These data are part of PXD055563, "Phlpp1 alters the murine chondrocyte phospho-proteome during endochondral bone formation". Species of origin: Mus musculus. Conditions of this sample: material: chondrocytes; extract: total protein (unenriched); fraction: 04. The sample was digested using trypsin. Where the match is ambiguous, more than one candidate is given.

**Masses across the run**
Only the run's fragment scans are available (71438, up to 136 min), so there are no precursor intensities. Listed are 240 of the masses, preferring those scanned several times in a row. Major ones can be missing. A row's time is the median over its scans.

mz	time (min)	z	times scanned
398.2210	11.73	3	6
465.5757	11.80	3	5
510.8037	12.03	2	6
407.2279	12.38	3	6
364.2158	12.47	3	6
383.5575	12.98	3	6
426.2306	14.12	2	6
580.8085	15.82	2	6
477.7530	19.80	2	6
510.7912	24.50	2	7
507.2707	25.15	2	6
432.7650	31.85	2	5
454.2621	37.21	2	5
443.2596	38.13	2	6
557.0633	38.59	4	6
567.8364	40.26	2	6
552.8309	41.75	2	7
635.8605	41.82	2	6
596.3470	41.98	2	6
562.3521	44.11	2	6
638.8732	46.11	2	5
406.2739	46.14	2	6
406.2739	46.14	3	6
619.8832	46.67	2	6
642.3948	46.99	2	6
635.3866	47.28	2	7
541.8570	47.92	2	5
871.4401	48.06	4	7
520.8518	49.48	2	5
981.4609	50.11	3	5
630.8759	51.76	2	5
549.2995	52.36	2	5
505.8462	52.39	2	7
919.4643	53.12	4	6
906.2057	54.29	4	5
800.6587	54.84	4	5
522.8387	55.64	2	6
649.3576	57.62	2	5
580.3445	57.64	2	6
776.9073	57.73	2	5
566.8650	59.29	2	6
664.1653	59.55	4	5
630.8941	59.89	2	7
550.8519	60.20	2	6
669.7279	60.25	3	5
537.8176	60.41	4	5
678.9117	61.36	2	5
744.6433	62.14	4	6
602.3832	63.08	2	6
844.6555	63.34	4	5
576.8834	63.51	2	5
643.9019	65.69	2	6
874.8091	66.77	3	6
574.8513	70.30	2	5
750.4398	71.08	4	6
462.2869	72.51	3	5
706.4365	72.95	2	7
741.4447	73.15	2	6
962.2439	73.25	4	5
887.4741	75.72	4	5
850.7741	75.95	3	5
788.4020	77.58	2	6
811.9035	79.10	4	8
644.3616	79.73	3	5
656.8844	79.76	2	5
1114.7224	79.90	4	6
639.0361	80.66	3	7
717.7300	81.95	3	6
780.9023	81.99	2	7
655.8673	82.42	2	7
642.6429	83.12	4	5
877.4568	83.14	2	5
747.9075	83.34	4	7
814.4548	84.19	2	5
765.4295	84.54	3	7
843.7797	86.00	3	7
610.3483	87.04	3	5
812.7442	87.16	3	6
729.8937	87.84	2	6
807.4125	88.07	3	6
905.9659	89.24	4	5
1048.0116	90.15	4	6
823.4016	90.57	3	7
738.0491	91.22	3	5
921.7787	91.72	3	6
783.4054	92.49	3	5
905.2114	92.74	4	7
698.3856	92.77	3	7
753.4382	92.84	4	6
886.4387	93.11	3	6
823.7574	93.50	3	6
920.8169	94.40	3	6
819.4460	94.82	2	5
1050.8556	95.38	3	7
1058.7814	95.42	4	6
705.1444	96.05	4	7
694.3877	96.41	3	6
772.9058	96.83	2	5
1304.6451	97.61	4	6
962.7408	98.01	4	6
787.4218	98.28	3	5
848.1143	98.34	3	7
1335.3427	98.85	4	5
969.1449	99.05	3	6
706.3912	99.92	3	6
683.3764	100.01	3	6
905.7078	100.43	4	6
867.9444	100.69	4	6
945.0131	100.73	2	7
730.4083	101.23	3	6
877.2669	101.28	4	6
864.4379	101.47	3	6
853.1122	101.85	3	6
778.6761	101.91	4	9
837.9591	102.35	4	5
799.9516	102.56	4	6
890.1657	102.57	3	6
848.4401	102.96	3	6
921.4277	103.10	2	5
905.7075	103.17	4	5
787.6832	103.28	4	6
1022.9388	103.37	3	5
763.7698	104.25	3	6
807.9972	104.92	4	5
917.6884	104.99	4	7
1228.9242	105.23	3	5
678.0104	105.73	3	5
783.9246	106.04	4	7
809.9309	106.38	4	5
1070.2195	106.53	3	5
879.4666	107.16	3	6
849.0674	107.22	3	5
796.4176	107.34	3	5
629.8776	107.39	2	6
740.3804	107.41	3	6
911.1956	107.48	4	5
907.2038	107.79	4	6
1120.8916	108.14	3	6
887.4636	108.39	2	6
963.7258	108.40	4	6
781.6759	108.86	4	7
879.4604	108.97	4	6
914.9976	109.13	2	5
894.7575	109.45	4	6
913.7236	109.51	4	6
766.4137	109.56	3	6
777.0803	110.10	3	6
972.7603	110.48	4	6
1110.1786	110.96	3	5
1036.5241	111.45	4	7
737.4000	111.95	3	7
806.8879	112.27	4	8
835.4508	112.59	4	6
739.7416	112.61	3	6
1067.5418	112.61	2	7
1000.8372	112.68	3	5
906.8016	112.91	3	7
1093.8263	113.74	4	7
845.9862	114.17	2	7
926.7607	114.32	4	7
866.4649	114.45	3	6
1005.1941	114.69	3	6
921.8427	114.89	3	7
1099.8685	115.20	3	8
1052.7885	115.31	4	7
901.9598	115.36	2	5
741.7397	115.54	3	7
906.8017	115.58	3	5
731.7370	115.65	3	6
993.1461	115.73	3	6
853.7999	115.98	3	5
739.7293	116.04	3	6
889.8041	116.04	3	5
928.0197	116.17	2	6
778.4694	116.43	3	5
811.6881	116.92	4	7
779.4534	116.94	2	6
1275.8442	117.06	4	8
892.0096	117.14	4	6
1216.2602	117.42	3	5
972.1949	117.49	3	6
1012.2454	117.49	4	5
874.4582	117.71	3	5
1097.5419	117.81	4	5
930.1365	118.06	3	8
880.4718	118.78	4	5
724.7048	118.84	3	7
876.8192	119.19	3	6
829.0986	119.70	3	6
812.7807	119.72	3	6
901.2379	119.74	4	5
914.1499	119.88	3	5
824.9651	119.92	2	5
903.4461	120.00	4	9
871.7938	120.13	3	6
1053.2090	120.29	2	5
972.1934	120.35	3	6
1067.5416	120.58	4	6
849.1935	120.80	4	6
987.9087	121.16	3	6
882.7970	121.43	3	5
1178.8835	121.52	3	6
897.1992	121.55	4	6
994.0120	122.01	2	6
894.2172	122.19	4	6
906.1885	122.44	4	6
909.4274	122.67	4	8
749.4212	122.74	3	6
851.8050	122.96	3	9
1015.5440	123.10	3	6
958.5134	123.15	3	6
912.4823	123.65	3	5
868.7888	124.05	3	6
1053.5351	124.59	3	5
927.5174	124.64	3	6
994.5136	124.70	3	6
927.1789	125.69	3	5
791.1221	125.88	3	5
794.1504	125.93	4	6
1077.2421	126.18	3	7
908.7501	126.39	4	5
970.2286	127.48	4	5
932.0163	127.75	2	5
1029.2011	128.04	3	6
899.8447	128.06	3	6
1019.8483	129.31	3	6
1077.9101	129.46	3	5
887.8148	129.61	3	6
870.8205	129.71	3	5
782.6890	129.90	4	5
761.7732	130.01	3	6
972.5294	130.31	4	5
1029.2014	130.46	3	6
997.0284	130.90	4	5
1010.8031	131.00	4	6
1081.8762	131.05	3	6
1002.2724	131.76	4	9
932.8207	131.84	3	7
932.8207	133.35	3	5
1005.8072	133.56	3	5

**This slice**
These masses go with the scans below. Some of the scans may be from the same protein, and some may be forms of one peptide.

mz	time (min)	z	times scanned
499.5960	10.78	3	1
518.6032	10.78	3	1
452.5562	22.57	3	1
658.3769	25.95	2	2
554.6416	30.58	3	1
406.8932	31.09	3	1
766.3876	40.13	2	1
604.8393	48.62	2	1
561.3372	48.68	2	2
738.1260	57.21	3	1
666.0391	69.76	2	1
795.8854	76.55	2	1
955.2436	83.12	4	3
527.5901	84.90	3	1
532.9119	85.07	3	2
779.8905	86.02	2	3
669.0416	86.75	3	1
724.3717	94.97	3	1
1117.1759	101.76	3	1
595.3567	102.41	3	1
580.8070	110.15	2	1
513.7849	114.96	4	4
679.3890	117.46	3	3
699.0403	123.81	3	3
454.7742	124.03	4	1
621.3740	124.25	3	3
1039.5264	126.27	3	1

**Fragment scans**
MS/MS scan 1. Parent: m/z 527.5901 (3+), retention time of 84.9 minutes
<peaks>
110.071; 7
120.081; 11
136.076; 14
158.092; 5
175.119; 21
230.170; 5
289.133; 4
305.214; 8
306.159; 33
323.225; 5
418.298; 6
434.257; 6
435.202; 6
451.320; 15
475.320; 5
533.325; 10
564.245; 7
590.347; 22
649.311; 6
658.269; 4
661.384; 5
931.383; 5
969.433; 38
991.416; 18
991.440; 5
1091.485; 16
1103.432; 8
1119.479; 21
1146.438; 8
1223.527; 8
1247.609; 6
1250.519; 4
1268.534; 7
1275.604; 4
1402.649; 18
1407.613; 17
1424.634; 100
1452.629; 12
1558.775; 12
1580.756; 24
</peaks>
Candidate: [TMTpro]-LGDLYEEEMR + a sodium ion in place of a proton (+21.982 Da) (site open)
Chance of being right: 90%
Interpreted peaks:
| m/z | ion |
|---|---|
| 306.159 | y2 |
| 1580.756 | prec |
| 590.347 | b3 |
| 175.119 | y1 |
| 991.416 | y7 |
| 136.076 | imm. Y |
| 1146.438 | y9-17 |
| 305.214 | whole tag |
| 564.245 | y4 |
| 1247.609 | a8 |
| 435.202 | y3 |
| 418.298 | b1 |
| 158.092 | y1-17 |
| 475.320 | b2 |
| 1275.604 | b8 |
| 289.133 | y2-17 |

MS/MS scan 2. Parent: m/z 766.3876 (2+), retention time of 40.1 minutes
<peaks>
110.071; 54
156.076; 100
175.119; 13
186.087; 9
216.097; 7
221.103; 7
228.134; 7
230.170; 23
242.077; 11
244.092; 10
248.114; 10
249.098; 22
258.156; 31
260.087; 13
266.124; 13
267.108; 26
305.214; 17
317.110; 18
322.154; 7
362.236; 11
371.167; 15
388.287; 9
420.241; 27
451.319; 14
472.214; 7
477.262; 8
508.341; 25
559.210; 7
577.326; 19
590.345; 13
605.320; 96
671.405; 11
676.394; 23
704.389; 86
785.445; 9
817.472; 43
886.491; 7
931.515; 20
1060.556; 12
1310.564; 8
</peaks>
Candidate: [TMTpro]-DGQVINETSQH
Chance of being right: 99%
Interpreted peaks:
| m/z | ion |
|---|---|
| 156.076 | y1 |
| 605.320 | b3 |
| 704.389 | b4 |
| 110.071 | imm. H |
| 817.472 | b5 |
| 420.241 | b1 |
| 267.108 | y2-17 |
| 676.394 | a4 |
| 931.515 | b6 |
| 577.326 | a3 |
| 305.214 | whole tag |
| 371.167 | y3 |
| 266.124 | y2-18 |
| 1060.556 | b7 |
| 244.092 | internal NE |
| 186.087 | internal GQ |
| 477.262 | b2 |
| 472.214 | y4 |
| 216.097 | internal SQ |
| 228.134 | internal QV |

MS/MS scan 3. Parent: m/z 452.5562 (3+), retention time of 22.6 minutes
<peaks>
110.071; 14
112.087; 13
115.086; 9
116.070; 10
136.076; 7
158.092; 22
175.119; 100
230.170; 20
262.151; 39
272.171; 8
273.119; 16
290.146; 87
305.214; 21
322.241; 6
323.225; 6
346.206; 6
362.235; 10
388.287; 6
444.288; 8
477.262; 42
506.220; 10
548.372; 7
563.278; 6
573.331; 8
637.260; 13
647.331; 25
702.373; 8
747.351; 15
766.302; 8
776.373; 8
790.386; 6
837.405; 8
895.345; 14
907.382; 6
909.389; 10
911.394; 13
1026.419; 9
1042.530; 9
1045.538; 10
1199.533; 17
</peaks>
Candidate: [TMTpro]-REEMTDDR
Chance of being right: 99%
Interpreted peaks:
| m/z | ion |
|---|---|
| 175.119 | y1 |
| 290.146 | y2 |
| 158.092 | y1-17 |
| 305.214 | whole tag |
| 273.119 | y2-17 |
| 895.345 | y7 |
| 637.260 | y5 |
| 112.087 | imm. R-17 |
| 506.220 | y4 |
| 573.331 | b2-17 |
| 766.302 | y6 |
| 702.373 | b3-17 |

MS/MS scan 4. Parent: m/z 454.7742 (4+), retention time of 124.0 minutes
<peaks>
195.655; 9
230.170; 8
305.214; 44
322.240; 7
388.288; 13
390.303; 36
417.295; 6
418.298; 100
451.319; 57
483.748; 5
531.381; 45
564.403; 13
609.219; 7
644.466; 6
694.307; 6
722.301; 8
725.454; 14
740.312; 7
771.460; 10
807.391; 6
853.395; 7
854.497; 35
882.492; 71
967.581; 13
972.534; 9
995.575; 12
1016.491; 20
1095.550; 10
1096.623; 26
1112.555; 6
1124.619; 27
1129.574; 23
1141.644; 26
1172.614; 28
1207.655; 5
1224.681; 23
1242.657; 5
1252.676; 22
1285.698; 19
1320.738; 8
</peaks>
Candidate: [TMTpro]-ILLAELEQLK[TMTpro] plus a calcium ion in place of two protons (+37.947 Da), site not determined
Chance of being right: 90%
Interpreted peaks:
| m/z | ion |
|---|---|
| 418.298 | b1 |
| 451.319 | y1 |
| 531.381 | b2 |
| 305.214 | whole tag |
| 390.303 | a1 |
| 1172.614 | y7 |
| 1124.619 | b7 |
| 1096.623 | a7 |
| 1224.681 | a8 |
| 1252.676 | b8 |
| 1285.698 | y8 |
| 564.403 | y2 |
| 972.534 | y5 |
| 644.466 | b3 |

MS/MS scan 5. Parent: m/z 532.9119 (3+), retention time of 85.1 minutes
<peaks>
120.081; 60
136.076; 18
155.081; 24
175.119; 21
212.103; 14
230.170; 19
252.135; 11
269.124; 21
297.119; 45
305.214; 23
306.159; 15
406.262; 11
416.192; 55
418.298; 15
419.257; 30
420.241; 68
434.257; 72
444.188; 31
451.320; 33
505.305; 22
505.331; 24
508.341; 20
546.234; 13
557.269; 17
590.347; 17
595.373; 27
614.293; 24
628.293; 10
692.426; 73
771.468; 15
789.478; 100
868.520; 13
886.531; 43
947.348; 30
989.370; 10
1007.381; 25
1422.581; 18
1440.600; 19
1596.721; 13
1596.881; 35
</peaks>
Candidate: [TMTpro]-LGDLYEEEMR with a calcium ion in place of two protons (+37.947 Da); the site is not settled
Chance of being right: 40%
Interpreted peaks:
| m/z | ion |
|---|---|
| 1007.381 | y7 |
| 305.214 | whole tag |
| 175.119 | y1 |
| 136.076 | imm. Y |
| 590.347 | b3 |
| 418.298 | b1 |
| 306.159 | y2 |
| 546.234 | y4-18 |
| 1596.721 | prec |
| 989.370 | y7-18 |

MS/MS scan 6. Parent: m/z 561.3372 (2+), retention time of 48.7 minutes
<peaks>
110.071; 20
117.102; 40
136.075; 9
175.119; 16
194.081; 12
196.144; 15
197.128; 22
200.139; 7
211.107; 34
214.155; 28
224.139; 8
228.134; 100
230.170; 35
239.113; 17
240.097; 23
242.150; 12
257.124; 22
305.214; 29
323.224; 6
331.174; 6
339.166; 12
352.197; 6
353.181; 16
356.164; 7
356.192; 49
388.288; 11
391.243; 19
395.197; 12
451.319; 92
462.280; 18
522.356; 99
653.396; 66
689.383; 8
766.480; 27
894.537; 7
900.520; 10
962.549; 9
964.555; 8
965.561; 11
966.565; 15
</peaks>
Candidate: VQQLMAK[TMTpro]
Chance of being right: 99%
Interpreted peaks:
| m/z | ion |
|---|---|
| 228.134 | b2 |
| 522.356 | y2 |
| 451.319 | y1 |
| 653.396 | y3 |
| 356.192 | b3 |
| 211.107 | b2-17 |
| 305.214 | whole tag |
| 214.155 | internal QL-28 |
| 766.480 | y4 |
| 257.124 | internal QQ |
| 242.150 | internal QL |
| 339.166 | b3-17 |
| 894.537 | y5 |
| 200.139 | a2 |

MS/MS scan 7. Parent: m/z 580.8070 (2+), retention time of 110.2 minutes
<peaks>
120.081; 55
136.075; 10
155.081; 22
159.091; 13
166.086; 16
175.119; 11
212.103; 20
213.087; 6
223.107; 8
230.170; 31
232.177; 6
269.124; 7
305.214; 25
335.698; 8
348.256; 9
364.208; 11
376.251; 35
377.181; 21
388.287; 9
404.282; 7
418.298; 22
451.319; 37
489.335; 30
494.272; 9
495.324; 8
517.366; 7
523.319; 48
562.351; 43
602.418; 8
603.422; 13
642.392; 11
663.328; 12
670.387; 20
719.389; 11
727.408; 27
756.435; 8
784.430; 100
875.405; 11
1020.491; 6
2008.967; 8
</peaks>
Candidate: [TMTpro]-AFFGGPGGF
Chance of being right: 99%
Interpreted peaks:
| m/z | ion |
|---|---|
| 784.430 | b5 |
| 120.081 | imm. F |
| 523.319 | b2 |
| 376.251 | b1 |
| 727.408 | b4 |
| 305.214 | whole tag |
| 155.081 | internal GP |
| 377.181 | y4 |
| 212.103 | internal GGP |
| 670.387 | b3 |
| 166.086 | y1 |
| 642.392 | a3 |
| 348.256 | a1 |
| 756.435 | a5 |
| 223.107 | y2 |
| 495.324 | a2 |
| 269.124 | internal GGPG |

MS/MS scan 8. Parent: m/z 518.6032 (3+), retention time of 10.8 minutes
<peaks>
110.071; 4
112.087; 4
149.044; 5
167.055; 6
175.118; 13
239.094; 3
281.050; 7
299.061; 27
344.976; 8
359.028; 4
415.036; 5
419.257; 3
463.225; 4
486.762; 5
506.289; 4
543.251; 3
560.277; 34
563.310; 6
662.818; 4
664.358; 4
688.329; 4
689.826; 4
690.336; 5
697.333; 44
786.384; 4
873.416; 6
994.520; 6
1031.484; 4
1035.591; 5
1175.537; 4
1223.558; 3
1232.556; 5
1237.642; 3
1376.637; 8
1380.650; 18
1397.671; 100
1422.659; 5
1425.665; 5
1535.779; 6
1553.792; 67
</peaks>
Candidate: [TMTpro]-GGSGTSSRPSSNR
Chance of being right: 99%
Interpreted peaks:
| m/z | ion |
|---|---|
| 1553.792 | prec |
| 560.277 | y5 |
| 175.118 | y1 |
| 873.416 | y8-17 |
| 994.520 | b8 |
| 563.310 | b4 |
| 463.225 | y4 |
| 1031.484 | y10-17 |
| 786.384 | y7-17 |
| 1175.537 | y12-17 |
| 112.087 | imm. R-17 |
| 664.358 | b5 |
| 506.289 | b3 |
| 419.257 | b2 |
| 543.251 | y5-17 |

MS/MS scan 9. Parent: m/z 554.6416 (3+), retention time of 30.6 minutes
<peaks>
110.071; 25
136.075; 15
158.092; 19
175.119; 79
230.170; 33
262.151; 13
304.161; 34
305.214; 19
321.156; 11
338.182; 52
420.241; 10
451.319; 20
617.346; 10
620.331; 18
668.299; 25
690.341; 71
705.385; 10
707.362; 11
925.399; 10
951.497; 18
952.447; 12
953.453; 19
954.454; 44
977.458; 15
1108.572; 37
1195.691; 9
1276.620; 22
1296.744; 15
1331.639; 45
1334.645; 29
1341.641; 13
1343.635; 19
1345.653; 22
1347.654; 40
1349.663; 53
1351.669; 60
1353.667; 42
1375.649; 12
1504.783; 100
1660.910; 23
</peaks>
Candidate: [TMTpro]-K[TMTpro]QESNEYR
Chance of being right: 99%
Interpreted peaks:
| m/z | ion |
|---|---|
| 175.119 | y1 |
| 338.182 | y2 |
| 668.299 | y5 |
| 158.092 | y1-17 |
| 305.214 | whole tag |
| 136.075 | imm. Y |
| 321.156 | y2-17 |
| 925.399 | y7 |
| 1195.691 | b5 |

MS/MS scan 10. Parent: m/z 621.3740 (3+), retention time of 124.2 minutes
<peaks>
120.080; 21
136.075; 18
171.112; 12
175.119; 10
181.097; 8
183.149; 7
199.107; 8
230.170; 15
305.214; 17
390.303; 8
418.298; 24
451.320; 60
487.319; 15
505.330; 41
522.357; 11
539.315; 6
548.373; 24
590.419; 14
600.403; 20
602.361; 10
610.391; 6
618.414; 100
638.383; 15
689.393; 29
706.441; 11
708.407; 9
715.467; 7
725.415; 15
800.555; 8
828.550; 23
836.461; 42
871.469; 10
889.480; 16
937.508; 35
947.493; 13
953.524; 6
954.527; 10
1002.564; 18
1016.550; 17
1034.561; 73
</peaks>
Candidate: [TMTpro]-ISLPLPTFSSLNLR
Chance of being right: 99%
Interpreted peaks:
| m/z | ion |
|---|---|
| 618.414 | b3 |
| 1034.561 | y9 |
| 836.461 | y7 |
| 505.330 | b2 |
| 937.508 | y8 |
| 689.393 | y6 |
| 418.298 | b1 |
| 828.550 | b5 |
| 120.080 | imm. F |
| 600.403 | b3-18 |
| 1016.550 | y9-18 |
| 305.214 | whole tag |
| 487.319 | b2-18 |
| 590.419 | a3 |
| 171.112 | internal PT-28 |
| 602.361 | y5 |
| 175.119 | y1 |
| 390.303 | a1 |
| 181.097 | internal PT-18 |
| 199.107 | internal PT |
| 800.555 | a5 |
| 715.467 | b4 |

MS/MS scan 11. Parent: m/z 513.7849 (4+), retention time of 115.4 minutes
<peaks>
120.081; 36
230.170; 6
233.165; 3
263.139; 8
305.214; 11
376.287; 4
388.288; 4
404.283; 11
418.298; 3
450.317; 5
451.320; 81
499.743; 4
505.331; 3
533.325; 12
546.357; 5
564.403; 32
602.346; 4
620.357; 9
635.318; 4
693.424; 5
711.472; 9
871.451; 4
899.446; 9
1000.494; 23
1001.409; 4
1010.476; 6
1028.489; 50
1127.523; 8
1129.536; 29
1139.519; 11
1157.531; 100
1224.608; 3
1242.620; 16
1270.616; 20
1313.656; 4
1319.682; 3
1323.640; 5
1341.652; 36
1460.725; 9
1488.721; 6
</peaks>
Candidate: [TMTpro]-VESLQEEIAFLK[TMTpro], carrying a calcium ion in place of two protons (+37.947 Da) at an undetermined site
Chance of being right: 90%
Interpreted peaks:
| m/z | ion |
|---|---|
| 1157.531 | b7 |
| 451.320 | y1 |
| 1028.489 | b6 |
| 1341.652 | b9 |
| 120.081 | imm. F |
| 564.403 | y2 |
| 1129.536 | a7 |
| 1000.494 | a6 |
| 1270.616 | b8 |
| 1242.620 | a8 |
| 533.325 | b2 |
| 404.283 | b1 |
| 1139.519 | b7-18 |
| 305.214 | whole tag |
| 1460.725 | a10 |
| 711.472 | y3 |
| 620.357 | b3 |
| 1010.476 | b6-18 |
| 1488.721 | b10 |
| 1323.640 | b9-18 |
| 1313.656 | a9 |
| 602.346 | b3-18 |
| 376.287 | a1 |
| 1319.682 | y8 |
| 505.331 | a2 |

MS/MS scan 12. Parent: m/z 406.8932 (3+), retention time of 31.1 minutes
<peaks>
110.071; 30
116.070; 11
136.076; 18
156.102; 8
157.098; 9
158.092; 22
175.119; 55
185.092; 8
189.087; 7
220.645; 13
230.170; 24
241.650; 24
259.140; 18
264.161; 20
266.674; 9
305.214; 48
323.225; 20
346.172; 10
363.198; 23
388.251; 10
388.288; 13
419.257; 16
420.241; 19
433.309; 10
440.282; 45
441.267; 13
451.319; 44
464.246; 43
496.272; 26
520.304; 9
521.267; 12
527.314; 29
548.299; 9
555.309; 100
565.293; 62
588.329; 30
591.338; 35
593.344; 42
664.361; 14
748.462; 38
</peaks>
Candidate: [TMTpro]-SYVTTSTR
Chance of being right: 99%
Interpreted peaks:
| m/z | ion |
|---|---|
| 555.309 | b2 |
| 565.293 | y5 |
| 175.119 | y1 |
| 305.214 | whole tag |
| 464.246 | y4 |
| 527.314 | a2 |
| 363.198 | y3 |
| 158.092 | y1-17 |
| 136.076 | imm. Y |
| 259.140 | y2-17 |
| 664.361 | y6 |
| 346.172 | y3-17 |

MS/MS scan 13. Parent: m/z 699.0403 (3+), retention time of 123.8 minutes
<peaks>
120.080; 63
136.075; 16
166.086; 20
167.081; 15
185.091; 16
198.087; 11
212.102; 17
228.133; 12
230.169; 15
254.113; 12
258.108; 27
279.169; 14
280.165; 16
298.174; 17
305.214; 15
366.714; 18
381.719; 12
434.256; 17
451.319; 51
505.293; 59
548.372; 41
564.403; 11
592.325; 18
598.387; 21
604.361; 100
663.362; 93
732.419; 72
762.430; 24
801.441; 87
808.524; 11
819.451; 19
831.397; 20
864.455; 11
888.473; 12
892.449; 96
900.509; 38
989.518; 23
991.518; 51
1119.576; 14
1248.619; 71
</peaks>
Candidate: [TMTpro]-EAVQC[Carbamidomethyl]VQELASPSLLF
Chance of being right: 99%
Interpreted peaks:
| m/z | ion |
|---|---|
| 604.361 | b3 |
| 892.449 | b5 |
| 732.419 | b4 |
| 1248.619 | b8 |
| 120.080 | imm. F |
| 505.293 | b2 |
| 991.518 | b6 |
| 258.108 | internal QE |
| 166.086 | y1 |
| 434.256 | b1 |
| 298.174 | internal PSL |
| 185.091 | internal SP |
| 280.165 | internal PSL-18 |
| 305.214 | whole tag |
| 167.081 | internal SP-18 |
| 1119.576 | b7 |
| 279.169 | y2 |
| 228.133 | internal VQ |
| 864.455 | a5 |

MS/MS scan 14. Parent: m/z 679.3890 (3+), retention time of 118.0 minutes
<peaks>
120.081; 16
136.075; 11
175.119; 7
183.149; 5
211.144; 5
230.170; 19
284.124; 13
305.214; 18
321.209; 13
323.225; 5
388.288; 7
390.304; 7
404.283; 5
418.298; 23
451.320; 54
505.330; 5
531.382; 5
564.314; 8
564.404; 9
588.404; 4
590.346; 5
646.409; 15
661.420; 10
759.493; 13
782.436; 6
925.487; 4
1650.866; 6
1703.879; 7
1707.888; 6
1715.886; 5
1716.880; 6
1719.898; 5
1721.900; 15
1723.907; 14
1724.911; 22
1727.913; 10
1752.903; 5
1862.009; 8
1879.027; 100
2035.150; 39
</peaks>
Candidate: [TMTpro]-VESLQEEIAFLK[TMTpro], carrying a sodium ion in place of a proton (+21.982 Da) at an undetermined site
Chance of being right: 35%
Interpreted peaks:
| m/z | ion |
|---|---|
| 451.320 | y1 |
| 305.214 | whole tag |
| 120.081 | imm. F |
| 564.404 | y2 |
| 505.330 | a2 |
| 404.283 | b1 |

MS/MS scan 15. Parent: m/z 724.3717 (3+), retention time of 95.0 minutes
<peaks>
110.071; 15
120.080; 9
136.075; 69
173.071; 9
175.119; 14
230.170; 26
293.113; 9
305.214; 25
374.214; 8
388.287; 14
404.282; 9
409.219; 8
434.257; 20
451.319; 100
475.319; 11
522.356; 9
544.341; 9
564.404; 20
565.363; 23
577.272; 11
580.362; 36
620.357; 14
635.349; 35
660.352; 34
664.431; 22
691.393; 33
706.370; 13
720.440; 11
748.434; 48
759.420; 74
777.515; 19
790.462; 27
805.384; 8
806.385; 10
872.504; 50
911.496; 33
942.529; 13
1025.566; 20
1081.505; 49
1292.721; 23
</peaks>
Candidate: [TMTpro]-GLC[Carbamidomethyl]LYYEDC[Carbamidomethyl]IEK[TMTpro]
Chance of being right: 99%
Interpreted peaks:
| m/z | ion |
|---|---|
| 451.319 | y1 |
| 136.075 | imm. Y |
| 748.434 | b4 |
| 580.362 | y2 |
| 635.349 | b3 |
| 911.496 | b5 |
| 305.214 | whole tag |
| 475.319 | b2 |
| 720.440 | a4 |

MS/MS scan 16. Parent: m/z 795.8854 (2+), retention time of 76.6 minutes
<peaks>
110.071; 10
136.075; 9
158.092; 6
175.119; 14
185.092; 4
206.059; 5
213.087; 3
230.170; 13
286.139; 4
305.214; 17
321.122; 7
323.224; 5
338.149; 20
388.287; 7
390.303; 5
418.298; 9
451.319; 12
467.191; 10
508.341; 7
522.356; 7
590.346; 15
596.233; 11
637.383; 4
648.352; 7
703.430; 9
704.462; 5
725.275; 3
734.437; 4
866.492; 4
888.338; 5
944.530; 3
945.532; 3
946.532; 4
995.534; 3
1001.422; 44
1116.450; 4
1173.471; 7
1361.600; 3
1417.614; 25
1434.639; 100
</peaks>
Against scan 1, this peptide measures about 10.01 Da heavier. The peaks in common include scan 1's b1, b3 and y1. Shifted by that mass: that scan's y7 to 1001.422.
Candidate: [TMTpro]-LGDLYEEEM[Dioxidation]R
Chance of being right: 90%
Interpreted peaks:
| m/z | ion |
|---|---|
| 1001.422 | y7 |
| 338.149 | y2 |
| 305.214 | whole tag |
| 590.346 | b3 |
| 175.119 | y1 |
| 596.233 | y4 |
| 467.191 | y3 |
| 136.075 | imm. Y |
| 703.430 | b4 |
| 418.298 | b1 |
| 1173.471 | y9 |
| 321.122 | y2-17 |
| 158.092 | y1-17 |
| 390.303 | a1 |
| 888.338 | y6 |
| 866.492 | b5 |
| 1116.450 | y8 |
| 286.139 | internal GDL |
| 725.275 | y5 |
| 995.534 | b6 |

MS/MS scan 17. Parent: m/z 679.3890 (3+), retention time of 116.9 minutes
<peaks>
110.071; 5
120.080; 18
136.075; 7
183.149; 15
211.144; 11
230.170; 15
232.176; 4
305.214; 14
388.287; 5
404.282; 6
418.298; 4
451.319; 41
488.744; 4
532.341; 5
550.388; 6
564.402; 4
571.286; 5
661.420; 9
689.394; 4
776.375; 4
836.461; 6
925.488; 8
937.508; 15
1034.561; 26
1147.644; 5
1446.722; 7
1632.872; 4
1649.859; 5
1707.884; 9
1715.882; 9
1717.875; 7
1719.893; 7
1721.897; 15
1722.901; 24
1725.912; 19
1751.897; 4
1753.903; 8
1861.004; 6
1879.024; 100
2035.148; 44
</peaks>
Candidate: [TMTpro]-VESLQEEIAFLK[TMTpro] + a sodium ion in place of a proton (+21.982 Da) (site open)
Chance of being right: 40%
Interpreted peaks:
| m/z | ion |
|---|---|
| 451.319 | y1 |
| 120.080 | imm. F |
| 305.214 | whole tag |
| 404.282 | b1 |
| 564.402 | y2 |
| 1632.872 | y11 |

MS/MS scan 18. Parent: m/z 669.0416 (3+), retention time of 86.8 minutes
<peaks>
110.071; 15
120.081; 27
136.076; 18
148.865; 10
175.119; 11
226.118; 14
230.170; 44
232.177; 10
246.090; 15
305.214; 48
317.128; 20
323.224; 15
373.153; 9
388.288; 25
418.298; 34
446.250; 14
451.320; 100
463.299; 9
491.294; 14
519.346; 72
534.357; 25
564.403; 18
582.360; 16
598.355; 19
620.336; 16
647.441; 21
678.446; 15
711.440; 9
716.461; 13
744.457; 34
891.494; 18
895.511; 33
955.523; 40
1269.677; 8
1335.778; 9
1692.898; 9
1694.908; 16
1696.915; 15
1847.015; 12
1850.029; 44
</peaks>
Candidate: [TMTpro]-LTPQM[Oxidation]FQQLM[Oxidation]K[TMTpro]
Chance of being right: 99%
Interpreted peaks:
| m/z | ion |
|---|---|
| 451.320 | y1 |
| 519.346 | b2 |
| 305.214 | whole tag |
| 744.457 | b4 |
| 418.298 | b1 |
| 120.081 | imm. F |
| 534.357 | y2-64 |
| 647.441 | y3-64 |
| 598.355 | y2 |
| 891.494 | b5 |
| 716.461 | a4 |
| 373.153 | internal PQM[Oxidation] |
| 711.440 | y3 |

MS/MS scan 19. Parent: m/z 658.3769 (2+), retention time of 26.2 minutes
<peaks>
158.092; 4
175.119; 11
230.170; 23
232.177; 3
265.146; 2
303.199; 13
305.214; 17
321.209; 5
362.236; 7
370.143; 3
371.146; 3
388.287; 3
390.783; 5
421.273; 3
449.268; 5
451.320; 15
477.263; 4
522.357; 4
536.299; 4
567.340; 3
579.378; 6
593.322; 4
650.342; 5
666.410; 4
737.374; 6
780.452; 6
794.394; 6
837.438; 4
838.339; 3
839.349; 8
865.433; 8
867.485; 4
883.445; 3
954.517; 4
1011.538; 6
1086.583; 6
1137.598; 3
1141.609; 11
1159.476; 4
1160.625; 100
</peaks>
Candidate: [TMTpro]-GSSGGSGAK[TMTpro]
Chance of being right: 99%
Interpreted peaks:
| m/z | ion |
|---|---|
| 305.214 | whole tag |
| 451.320 | y1 |
| 865.433 | b8 |
| 362.236 | b1 |
| 794.394 | b7 |
| 737.374 | b6 |
| 579.378 | y3 |
| 780.452 | y6 |
| 449.268 | b2 |
| 650.342 | b5 |
| 536.299 | b3 |
| 666.410 | y4 |
| 837.438 | a8 |
| 522.357 | y2 |
| 593.322 | b4 |
| 867.485 | y7 |
| 954.517 | y8 |
| 421.273 | a2 |

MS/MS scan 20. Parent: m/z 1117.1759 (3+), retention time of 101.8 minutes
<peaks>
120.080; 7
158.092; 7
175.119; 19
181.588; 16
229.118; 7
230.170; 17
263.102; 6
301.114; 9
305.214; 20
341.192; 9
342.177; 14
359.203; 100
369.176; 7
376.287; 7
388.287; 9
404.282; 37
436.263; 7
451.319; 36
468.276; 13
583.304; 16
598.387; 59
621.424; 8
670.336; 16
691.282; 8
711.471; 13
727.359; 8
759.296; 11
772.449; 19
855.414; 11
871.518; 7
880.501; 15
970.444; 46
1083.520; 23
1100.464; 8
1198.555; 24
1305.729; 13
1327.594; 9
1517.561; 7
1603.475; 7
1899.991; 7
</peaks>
Candidate: [TMTpro]-YDSGQDLDEEGM[Oxidation]NMGDFDANNIFK[TMTpro]
Chance of being right: 50%
Could also be: [TMTpro]-YDSGQDLDEEGMNM[Oxidation]GDFDANNIFK[TMTpro], 50%
Positional isomers that this scan does not fully resolve.
Interpreted peaks, assuming the first:
| m/z | ion |
|---|---|
| 598.387 | y2 |
| 970.444 | b6 |
| 451.319 | y1 |
| 1198.555 | b8 |
| 1083.520 | b7 |
| 305.214 | whole tag |
| 670.336 | b3 |
| 583.304 | b2 |
| 342.177 | internal NNI |
| 468.276 | b1 |
| 711.471 | y3 |
| 855.414 | b5 |
| 1327.594 | b9 |
| 301.114 | internal GQD |
| 727.359 | b4 |
| 120.080 | imm. F |
| 229.118 | internal DL |
| 263.102 | internal DF |

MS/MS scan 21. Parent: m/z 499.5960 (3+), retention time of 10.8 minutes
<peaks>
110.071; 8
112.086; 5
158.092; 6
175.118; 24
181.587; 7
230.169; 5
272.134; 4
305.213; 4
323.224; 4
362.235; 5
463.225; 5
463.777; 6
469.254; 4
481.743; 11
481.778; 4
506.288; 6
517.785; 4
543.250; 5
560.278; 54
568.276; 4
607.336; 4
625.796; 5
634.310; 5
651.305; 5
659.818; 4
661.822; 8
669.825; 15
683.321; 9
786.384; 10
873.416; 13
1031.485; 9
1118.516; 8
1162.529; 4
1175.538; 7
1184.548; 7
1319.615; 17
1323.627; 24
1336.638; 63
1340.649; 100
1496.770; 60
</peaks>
Against scan 8, the neutral mass is about 57.02 Da lighter. The peaks in common include that scan's y1, y4 and y5. Moved by the same mass: scan 8's b2 to 362.235 (b1 here), b4 to 506.288 (b3 here), b5 to 607.336 (b4 here).
Candidate: [TMTpro]-GSGTSSRPSSNR
Chance of being right: 99%
Interpreted peaks:
| m/z | ion |
|---|---|
| 1496.770 | prec |
| 560.278 | y5 |
| 175.118 | y1 |
| 873.416 | y8-17 |
| 786.384 | y7-17 |
| 1031.485 | y10-17 |
| 1118.516 | y11-17 |
| 506.288 | b3 |
| 158.092 | y1-17 |
| 543.250 | y5-17 |
| 112.086 | imm. R-17 |
| 463.225 | y4 |
| 362.235 | b1 |
| 607.336 | b4 |
| 517.785 | b8^2+ |
| 568.276 | y11^2+ |
| 469.254 | b7^2+ |
| 272.134 | y2-17 |
| 305.213 | whole tag |

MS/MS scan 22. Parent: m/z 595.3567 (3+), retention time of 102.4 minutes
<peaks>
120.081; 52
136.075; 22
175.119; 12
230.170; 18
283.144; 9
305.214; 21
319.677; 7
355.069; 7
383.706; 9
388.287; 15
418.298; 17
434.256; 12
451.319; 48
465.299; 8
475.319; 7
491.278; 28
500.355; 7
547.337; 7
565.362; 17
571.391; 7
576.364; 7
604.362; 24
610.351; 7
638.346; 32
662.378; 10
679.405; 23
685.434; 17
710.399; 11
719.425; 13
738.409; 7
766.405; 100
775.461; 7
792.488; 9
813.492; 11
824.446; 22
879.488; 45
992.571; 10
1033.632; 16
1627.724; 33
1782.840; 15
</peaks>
Candidate: [TMTpro]-EGFQLLLNNK[TMTpro]
Chance of being right: 99%
Interpreted peaks:
| m/z | ion |
|---|---|
| 766.405 | b4 |
| 120.081 | imm. F |
| 451.319 | y1 |
| 879.488 | b5 |
| 638.346 | b3 |
| 491.278 | b2 |
| 679.405 | y3 |
| 305.214 | whole tag |
| 565.362 | y2 |
| 434.256 | b1 |
| 662.378 | y3-17 |
| 992.571 | b6 |
| 792.488 | y4 |
| 738.409 | a4 |
| 610.351 | a3 |
| 775.461 | y4-17 |

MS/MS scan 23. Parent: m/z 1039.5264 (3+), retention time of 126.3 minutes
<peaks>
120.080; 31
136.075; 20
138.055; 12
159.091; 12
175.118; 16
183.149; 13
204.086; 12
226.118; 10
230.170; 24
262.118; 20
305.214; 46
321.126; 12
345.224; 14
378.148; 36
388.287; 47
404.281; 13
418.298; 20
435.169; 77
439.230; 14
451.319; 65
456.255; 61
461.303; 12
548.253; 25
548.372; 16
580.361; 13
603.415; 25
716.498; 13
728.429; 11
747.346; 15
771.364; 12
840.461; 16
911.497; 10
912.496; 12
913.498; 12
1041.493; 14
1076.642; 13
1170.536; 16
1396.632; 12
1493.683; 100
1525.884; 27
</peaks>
Candidate: [Acetyl]-MFGGLSSWLGLK[TMTpro]PPEGAAAEGEEPPSR
Chance of being right: 90%
Interpreted peaks:
| m/z | ion |
|---|---|
| 1493.683 | y15 |
| 435.169 | b4 |
| 456.255 | y4 |
| 305.214 | whole tag |
| 378.148 | b3 |
| 120.080 | imm. F |
| 548.253 | b5 |
| 603.415 | internal GLK[TMTpro] |
| 262.118 | internal FGG |
| 1170.536 | y12 |
| 175.118 | y1 |
| 747.346 | y15^2+ |
| 439.230 | y4-17 |
| 716.498 | internal LGLK[TMTpro] |
| 321.126 | b2 |
| 159.091 | imm. W |
| 771.364 | y7 |
| 1396.632 | y14 |

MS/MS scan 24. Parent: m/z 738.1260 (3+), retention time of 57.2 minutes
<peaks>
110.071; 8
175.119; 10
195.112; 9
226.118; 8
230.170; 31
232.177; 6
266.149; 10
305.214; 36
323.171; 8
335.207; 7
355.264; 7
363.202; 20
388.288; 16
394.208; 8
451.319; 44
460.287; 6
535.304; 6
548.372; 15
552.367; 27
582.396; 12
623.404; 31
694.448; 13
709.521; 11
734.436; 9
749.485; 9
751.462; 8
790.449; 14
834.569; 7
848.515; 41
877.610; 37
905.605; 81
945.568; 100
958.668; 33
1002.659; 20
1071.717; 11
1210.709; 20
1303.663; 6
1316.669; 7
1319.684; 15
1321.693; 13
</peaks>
Candidate: [TMTpro]-K[TMTpro]PAPPPAPPQATK[TMTpro]
Chance of being right: 99%
Interpreted peaks:
| m/z | ion |
|---|---|
| 945.568 | y6 |
| 905.605 | b3 |
| 451.319 | y1 |
| 848.515 | y5 |
| 877.610 | a3 |
| 305.214 | whole tag |
| 623.404 | y3 |
| 552.367 | y2 |
| 1002.659 | b4 |
| 1210.709 | y9 |
| 363.202 | internal PAPP |
| 709.521 | a1 |
| 266.149 | internal PAP |
| 195.112 | internal PP |
| 734.436 | y4-17 |
| 323.171 | internal PPQ |
| 226.118 | internal PQ |
| 394.208 | internal APPQ |
| 751.462 | y4 |
| 834.569 | b2 |

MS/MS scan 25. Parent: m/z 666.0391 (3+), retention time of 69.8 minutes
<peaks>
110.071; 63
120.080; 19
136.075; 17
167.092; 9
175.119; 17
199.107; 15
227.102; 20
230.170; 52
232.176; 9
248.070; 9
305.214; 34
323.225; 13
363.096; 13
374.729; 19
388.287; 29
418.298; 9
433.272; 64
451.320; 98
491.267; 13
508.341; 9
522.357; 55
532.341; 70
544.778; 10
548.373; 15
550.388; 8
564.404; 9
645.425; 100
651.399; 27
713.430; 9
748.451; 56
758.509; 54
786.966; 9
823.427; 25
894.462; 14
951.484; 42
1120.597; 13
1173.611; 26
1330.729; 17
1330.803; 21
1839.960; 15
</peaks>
Candidate: [TMTpro]-QVLIC[Carbamidomethyl]SDQPEAK[TMTpro]
Chance of being right: 99%
Interpreted peaks:
| m/z | ion |
|---|---|
| 645.425 | b3 |
| 451.320 | y1 |
| 532.341 | b2 |
| 433.272 | b1 |
| 748.451 | y4 |
| 522.357 | y2 |
| 758.509 | b4 |
| 305.214 | whole tag |
| 651.399 | y3 |
| 227.102 | internal PE |
| 374.729 | y4^2+ |
| 199.107 | internal PE-28 |
| 1120.597 | b7 |
| 363.096 | internal C[Carbamidomethyl]SD |
| 248.070 | internal C[Carbamidomethyl]S |

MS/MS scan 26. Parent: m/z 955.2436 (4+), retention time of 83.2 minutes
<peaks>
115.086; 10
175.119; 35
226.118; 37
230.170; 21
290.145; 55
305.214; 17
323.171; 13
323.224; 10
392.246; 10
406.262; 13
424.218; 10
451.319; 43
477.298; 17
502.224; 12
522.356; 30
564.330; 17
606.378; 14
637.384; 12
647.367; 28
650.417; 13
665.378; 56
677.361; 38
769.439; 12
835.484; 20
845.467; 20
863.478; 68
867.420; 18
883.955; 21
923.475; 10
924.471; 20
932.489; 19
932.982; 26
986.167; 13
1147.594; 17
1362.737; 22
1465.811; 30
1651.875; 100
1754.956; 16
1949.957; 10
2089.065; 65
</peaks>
Candidate: [TMTpro]-TASTPTPPQTGGSLEPQPN[Deamidated]GESPQVAVIIRPDDR
Chance of being right: 80%
Interpreted peaks:
| m/z | ion |
|---|---|
| 1651.875 | y15 |
| 863.478 | b6 |
| 2089.065 | y19 |
| 665.378 | b4 |
| 290.145 | y2 |
| 226.118 | internal PQ |
| 175.119 | y1 |
| 1465.811 | y13 |
| 647.367 | b4-18 |
| 883.955 | y16^2+ |
| 845.467 | b6-18 |
| 835.484 | a6 |
| 932.489 | y17^2+ |
| 564.330 | b3 |
| 305.214 | whole tag |
| 477.298 | b2 |
| 323.171 | internal PPQ |
| 406.262 | b1 |
| 502.224 | y4 |
| 637.384 | a4 |
| 923.475 | y17-18^2+ |
| 424.218 | internal TPPQ |

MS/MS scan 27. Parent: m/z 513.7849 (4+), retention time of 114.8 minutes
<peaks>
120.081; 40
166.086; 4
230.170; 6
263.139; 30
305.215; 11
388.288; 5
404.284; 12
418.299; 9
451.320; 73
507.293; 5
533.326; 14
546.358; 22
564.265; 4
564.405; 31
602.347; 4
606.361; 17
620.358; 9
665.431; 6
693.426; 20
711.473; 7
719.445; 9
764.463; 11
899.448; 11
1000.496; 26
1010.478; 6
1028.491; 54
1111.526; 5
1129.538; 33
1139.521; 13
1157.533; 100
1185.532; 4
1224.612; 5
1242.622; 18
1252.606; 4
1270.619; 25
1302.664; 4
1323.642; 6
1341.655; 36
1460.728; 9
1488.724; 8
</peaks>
Same precursor as scan 11. The peaks in common include that scan's b6, b7, b8, b9, b10, y1, y2 and y3.
Candidate: [TMTpro]-VESLQEEIAFLK[TMTpro] + a calcium ion in place of two protons (+37.947 Da) (site open)
Chance of being right: 90%
Interpreted peaks:
| m/z | ion |
|---|---|
| 1157.533 | b7 |
| 451.320 | y1 |
| 1028.491 | b6 |
| 120.081 | imm. F |
| 1341.655 | b9 |
| 1129.538 | a7 |
| 564.405 | y2 |
| 1000.496 | a6 |
| 1270.619 | b8 |
| 1242.622 | a8 |
| 533.326 | b2 |
| 1139.521 | b7-18 |
| 404.284 | b1 |
| 305.215 | whole tag |
| 620.358 | b3 |
| 1460.728 | a10 |
| 1488.724 | b10 |
| 711.473 | y3 |
| 1010.478 | b6-18 |
| 1323.642 | b9-18 |
| 1302.664 | y8-17 |
| 1252.606 | b8-18 |
| 602.347 | b3-18 |

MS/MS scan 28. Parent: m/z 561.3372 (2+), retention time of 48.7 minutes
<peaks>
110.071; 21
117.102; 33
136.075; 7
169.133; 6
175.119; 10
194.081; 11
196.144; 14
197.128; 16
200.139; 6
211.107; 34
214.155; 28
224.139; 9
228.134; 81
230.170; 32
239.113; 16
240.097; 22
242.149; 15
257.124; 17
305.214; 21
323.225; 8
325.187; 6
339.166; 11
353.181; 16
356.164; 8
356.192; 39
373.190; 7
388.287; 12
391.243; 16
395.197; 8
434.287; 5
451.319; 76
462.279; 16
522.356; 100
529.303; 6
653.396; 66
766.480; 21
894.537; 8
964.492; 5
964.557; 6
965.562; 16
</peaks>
Same precursor as scan 6 and at about the same time. Shared peaks include scan 6's b2, b3, y1, y2, y3, y4 and y5.
Candidate: VQQLMAK[TMTpro]
Chance of being right: 99%
Interpreted peaks:
| m/z | ion |
|---|---|
| 522.356 | y2 |
| 228.134 | b2 |
| 451.319 | y1 |
| 653.396 | y3 |
| 356.192 | b3 |
| 211.107 | b2-17 |
| 214.155 | internal QL-28 |
| 766.480 | y4 |
| 305.214 | whole tag |
| 257.124 | internal QQ |
| 242.149 | internal QL |
| 339.166 | b3-17 |
| 894.537 | y5 |
| 373.190 | internal QLM |
| 200.139 | a2 |

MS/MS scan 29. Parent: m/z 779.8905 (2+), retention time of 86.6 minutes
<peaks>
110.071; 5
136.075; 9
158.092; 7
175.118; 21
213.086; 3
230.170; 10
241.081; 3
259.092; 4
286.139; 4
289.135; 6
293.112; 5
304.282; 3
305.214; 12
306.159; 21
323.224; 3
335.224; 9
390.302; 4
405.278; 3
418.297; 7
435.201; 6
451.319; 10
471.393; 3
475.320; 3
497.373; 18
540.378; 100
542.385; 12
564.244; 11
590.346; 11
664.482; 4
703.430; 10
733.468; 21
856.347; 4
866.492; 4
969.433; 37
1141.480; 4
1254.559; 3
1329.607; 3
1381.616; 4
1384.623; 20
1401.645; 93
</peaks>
Relative to scan 1, the neutral mass is about 21.98 Da lighter. Shared peaks include that scan's b1, b2, b3, y1, y2, y3 and y4. Shifted by that mass: scan 1's y7 to 969.433.
Candidate: [TMTpro]-LGDLYEEEMR
Chance of being right: 99%
Interpreted peaks:
| m/z | ion |
|---|---|
| 969.433 | y7 |
| 306.159 | y2 |
| 175.118 | y1 |
| 305.214 | whole tag |
| 564.244 | y4 |
| 590.346 | b3 |
| 703.430 | b4 |
| 136.075 | imm. Y |
| 418.297 | b1 |
| 158.092 | y1-17 |
| 435.201 | y3 |
| 289.135 | y2-17 |
| 866.492 | b5 |
| 1141.480 | y9 |
| 390.302 | a1 |
| 286.139 | internal GDL |
| 856.347 | y6 |
| 475.320 | b2 |

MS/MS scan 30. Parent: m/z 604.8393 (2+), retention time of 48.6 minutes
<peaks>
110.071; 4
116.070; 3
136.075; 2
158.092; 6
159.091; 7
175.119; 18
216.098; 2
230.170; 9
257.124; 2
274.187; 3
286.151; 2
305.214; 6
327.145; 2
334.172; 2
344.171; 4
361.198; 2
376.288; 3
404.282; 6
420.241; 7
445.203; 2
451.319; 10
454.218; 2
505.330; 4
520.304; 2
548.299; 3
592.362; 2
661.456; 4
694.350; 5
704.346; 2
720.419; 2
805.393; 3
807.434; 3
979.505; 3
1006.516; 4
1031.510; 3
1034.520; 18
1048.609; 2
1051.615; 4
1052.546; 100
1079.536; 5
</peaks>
Candidate: [TMTpro]-VTSQQWR
Chance of being right: 99%
Interpreted peaks:
| m/z | ion |
|---|---|
| 175.119 | y1 |
| 159.091 | imm. W |
| 305.214 | whole tag |
| 158.092 | y1-17 |
| 404.282 | b1 |
| 505.330 | b2 |
| 344.171 | y2-17 |
| 805.393 | y6 |
| 376.288 | a1 |
| 361.198 | y2 |
| 720.419 | b4 |
| 592.362 | b3 |
| 704.346 | y5 |
| 445.203 | internal TSQQ |

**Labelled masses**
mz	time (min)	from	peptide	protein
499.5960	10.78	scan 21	[TMTpro]-GSGTSSRPSSNR	Vim
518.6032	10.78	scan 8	[TMTpro]-GGSGTSSRPSSNR	Vim
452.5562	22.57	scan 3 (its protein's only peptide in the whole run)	[TMTpro]-REEMTDDR	Naa40 (rests on one peptide)
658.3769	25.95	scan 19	[TMTpro]-GSSGGSGAK[TMTpro]	Eif4g1
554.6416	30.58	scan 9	[TMTpro]-K[TMTpro]QESNEYR	Vim
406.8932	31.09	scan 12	[TMTpro]-SYVTTSTR	Vim
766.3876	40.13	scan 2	[TMTpro]-DGQVINETSQH	Vim
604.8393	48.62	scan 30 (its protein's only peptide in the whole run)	[TMTpro]-VTSQQWR	Tex10 (rests on one peptide)
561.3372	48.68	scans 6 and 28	VQQLMAK[TMTpro]	Eif4g1
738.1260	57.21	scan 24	[TMTpro]-K[TMTpro]PAPPPAPPQATK[TMTpro]	Zc3h18
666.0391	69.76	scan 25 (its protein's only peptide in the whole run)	[TMTpro]-QVLIC[Carbamidomethyl]SDQPEAK[TMTpro]	Steap3 (rests on one peptide)
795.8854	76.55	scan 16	[TMTpro]-LGDLYEEEM[Dioxidation]R	Vim
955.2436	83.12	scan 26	[TMTpro]-TASTPTPPQTGGSLEPQPN[Deamidated]GESPQVAVIIRPDDR (uncertain)	Eif4g1, if the peptide is right
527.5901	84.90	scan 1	[TMTpro]-LGDLYEEEMR with a sodium ion in place of a proton (+21.982 Da); the site is not settled	Vim
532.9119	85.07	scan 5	[TMTpro]-LGDLYEEEMR with a calcium ion in place of two protons (+37.947 Da) (unlocalised) (only a guess)	Vim, if the peptide is right
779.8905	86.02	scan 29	[TMTpro]-LGDLYEEEMR	Vim
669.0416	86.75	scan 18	[TMTpro]-LTPQM[Oxidation]FQQLM[Oxidation]K[TMTpro]	Eif4g1
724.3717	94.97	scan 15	[TMTpro]-GLC[Carbamidomethyl]LYYEDC[Carbamidomethyl]IEK[TMTpro]	Dnajc7
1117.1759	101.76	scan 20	[TMTpro]-YDSGQDLDEEGM[Oxidation]NMGDFDANNIFK[TMTpro] (site uncertain)	Dnajc7
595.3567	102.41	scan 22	[TMTpro]-EGFQLLLNNK[TMTpro]	Rmdn3
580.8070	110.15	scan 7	[TMTpro]-AFFGGPGGF	Dnajc7
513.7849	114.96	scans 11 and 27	[TMTpro]-VESLQEEIAFLK[TMTpro], carrying a calcium ion in place of two protons (+37.947 Da) at an undetermined site	Vim
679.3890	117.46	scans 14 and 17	[TMTpro]-VESLQEEIAFLK[TMTpro] with a sodium ion in place of a proton (+21.982 Da) (unlocalised) (only a guess)	Vim, if the peptide is right
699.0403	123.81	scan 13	[TMTpro]-EAVQC[Carbamidomethyl]VQELASPSLLF	Eif4g1
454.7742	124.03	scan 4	[TMTpro]-ILLAELEQLK[TMTpro] plus a calcium ion in place of two protons (+37.947 Da), site not determined	Vim
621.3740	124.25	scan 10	[TMTpro]-ISLPLPTFSSLNLR	Vim
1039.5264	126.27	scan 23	[Acetyl]-MFGGLSSWLGLK[TMTpro]PPEGAAAEGEEPPSR	Syap1

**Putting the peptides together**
- Scans 1, 2, 4, 8, 9, 10, 11, 12, 16, 21, 27 and 29: 9 peptides of Vimentin (Vim, P20152). These scans cover residues 16-36, 130-139, 146-155, 224-235, 313-320, 411-424 and 451-461 of its 466 residues. Scans 5, 14 and 17 may belong here too.
- Scans 6, 13, 18, 19 and 28: 4 peptides of Eukaryotic translation initiation factor 4 gamma 1 (Eif4g1, Q6NZJ6). These scans cover residues 775-785, 1024-1030, 1100-1108 and 1261-1276 of its 1600 residues. Scan 26 may belong here too.
- Scans 7, 15 and 20: 3 peptides of DnaJ homolog subfamily C member 7 (Dnajc7, Q9QYI3). These scans cover residues 217-228 and 447-479 of its 494 residues.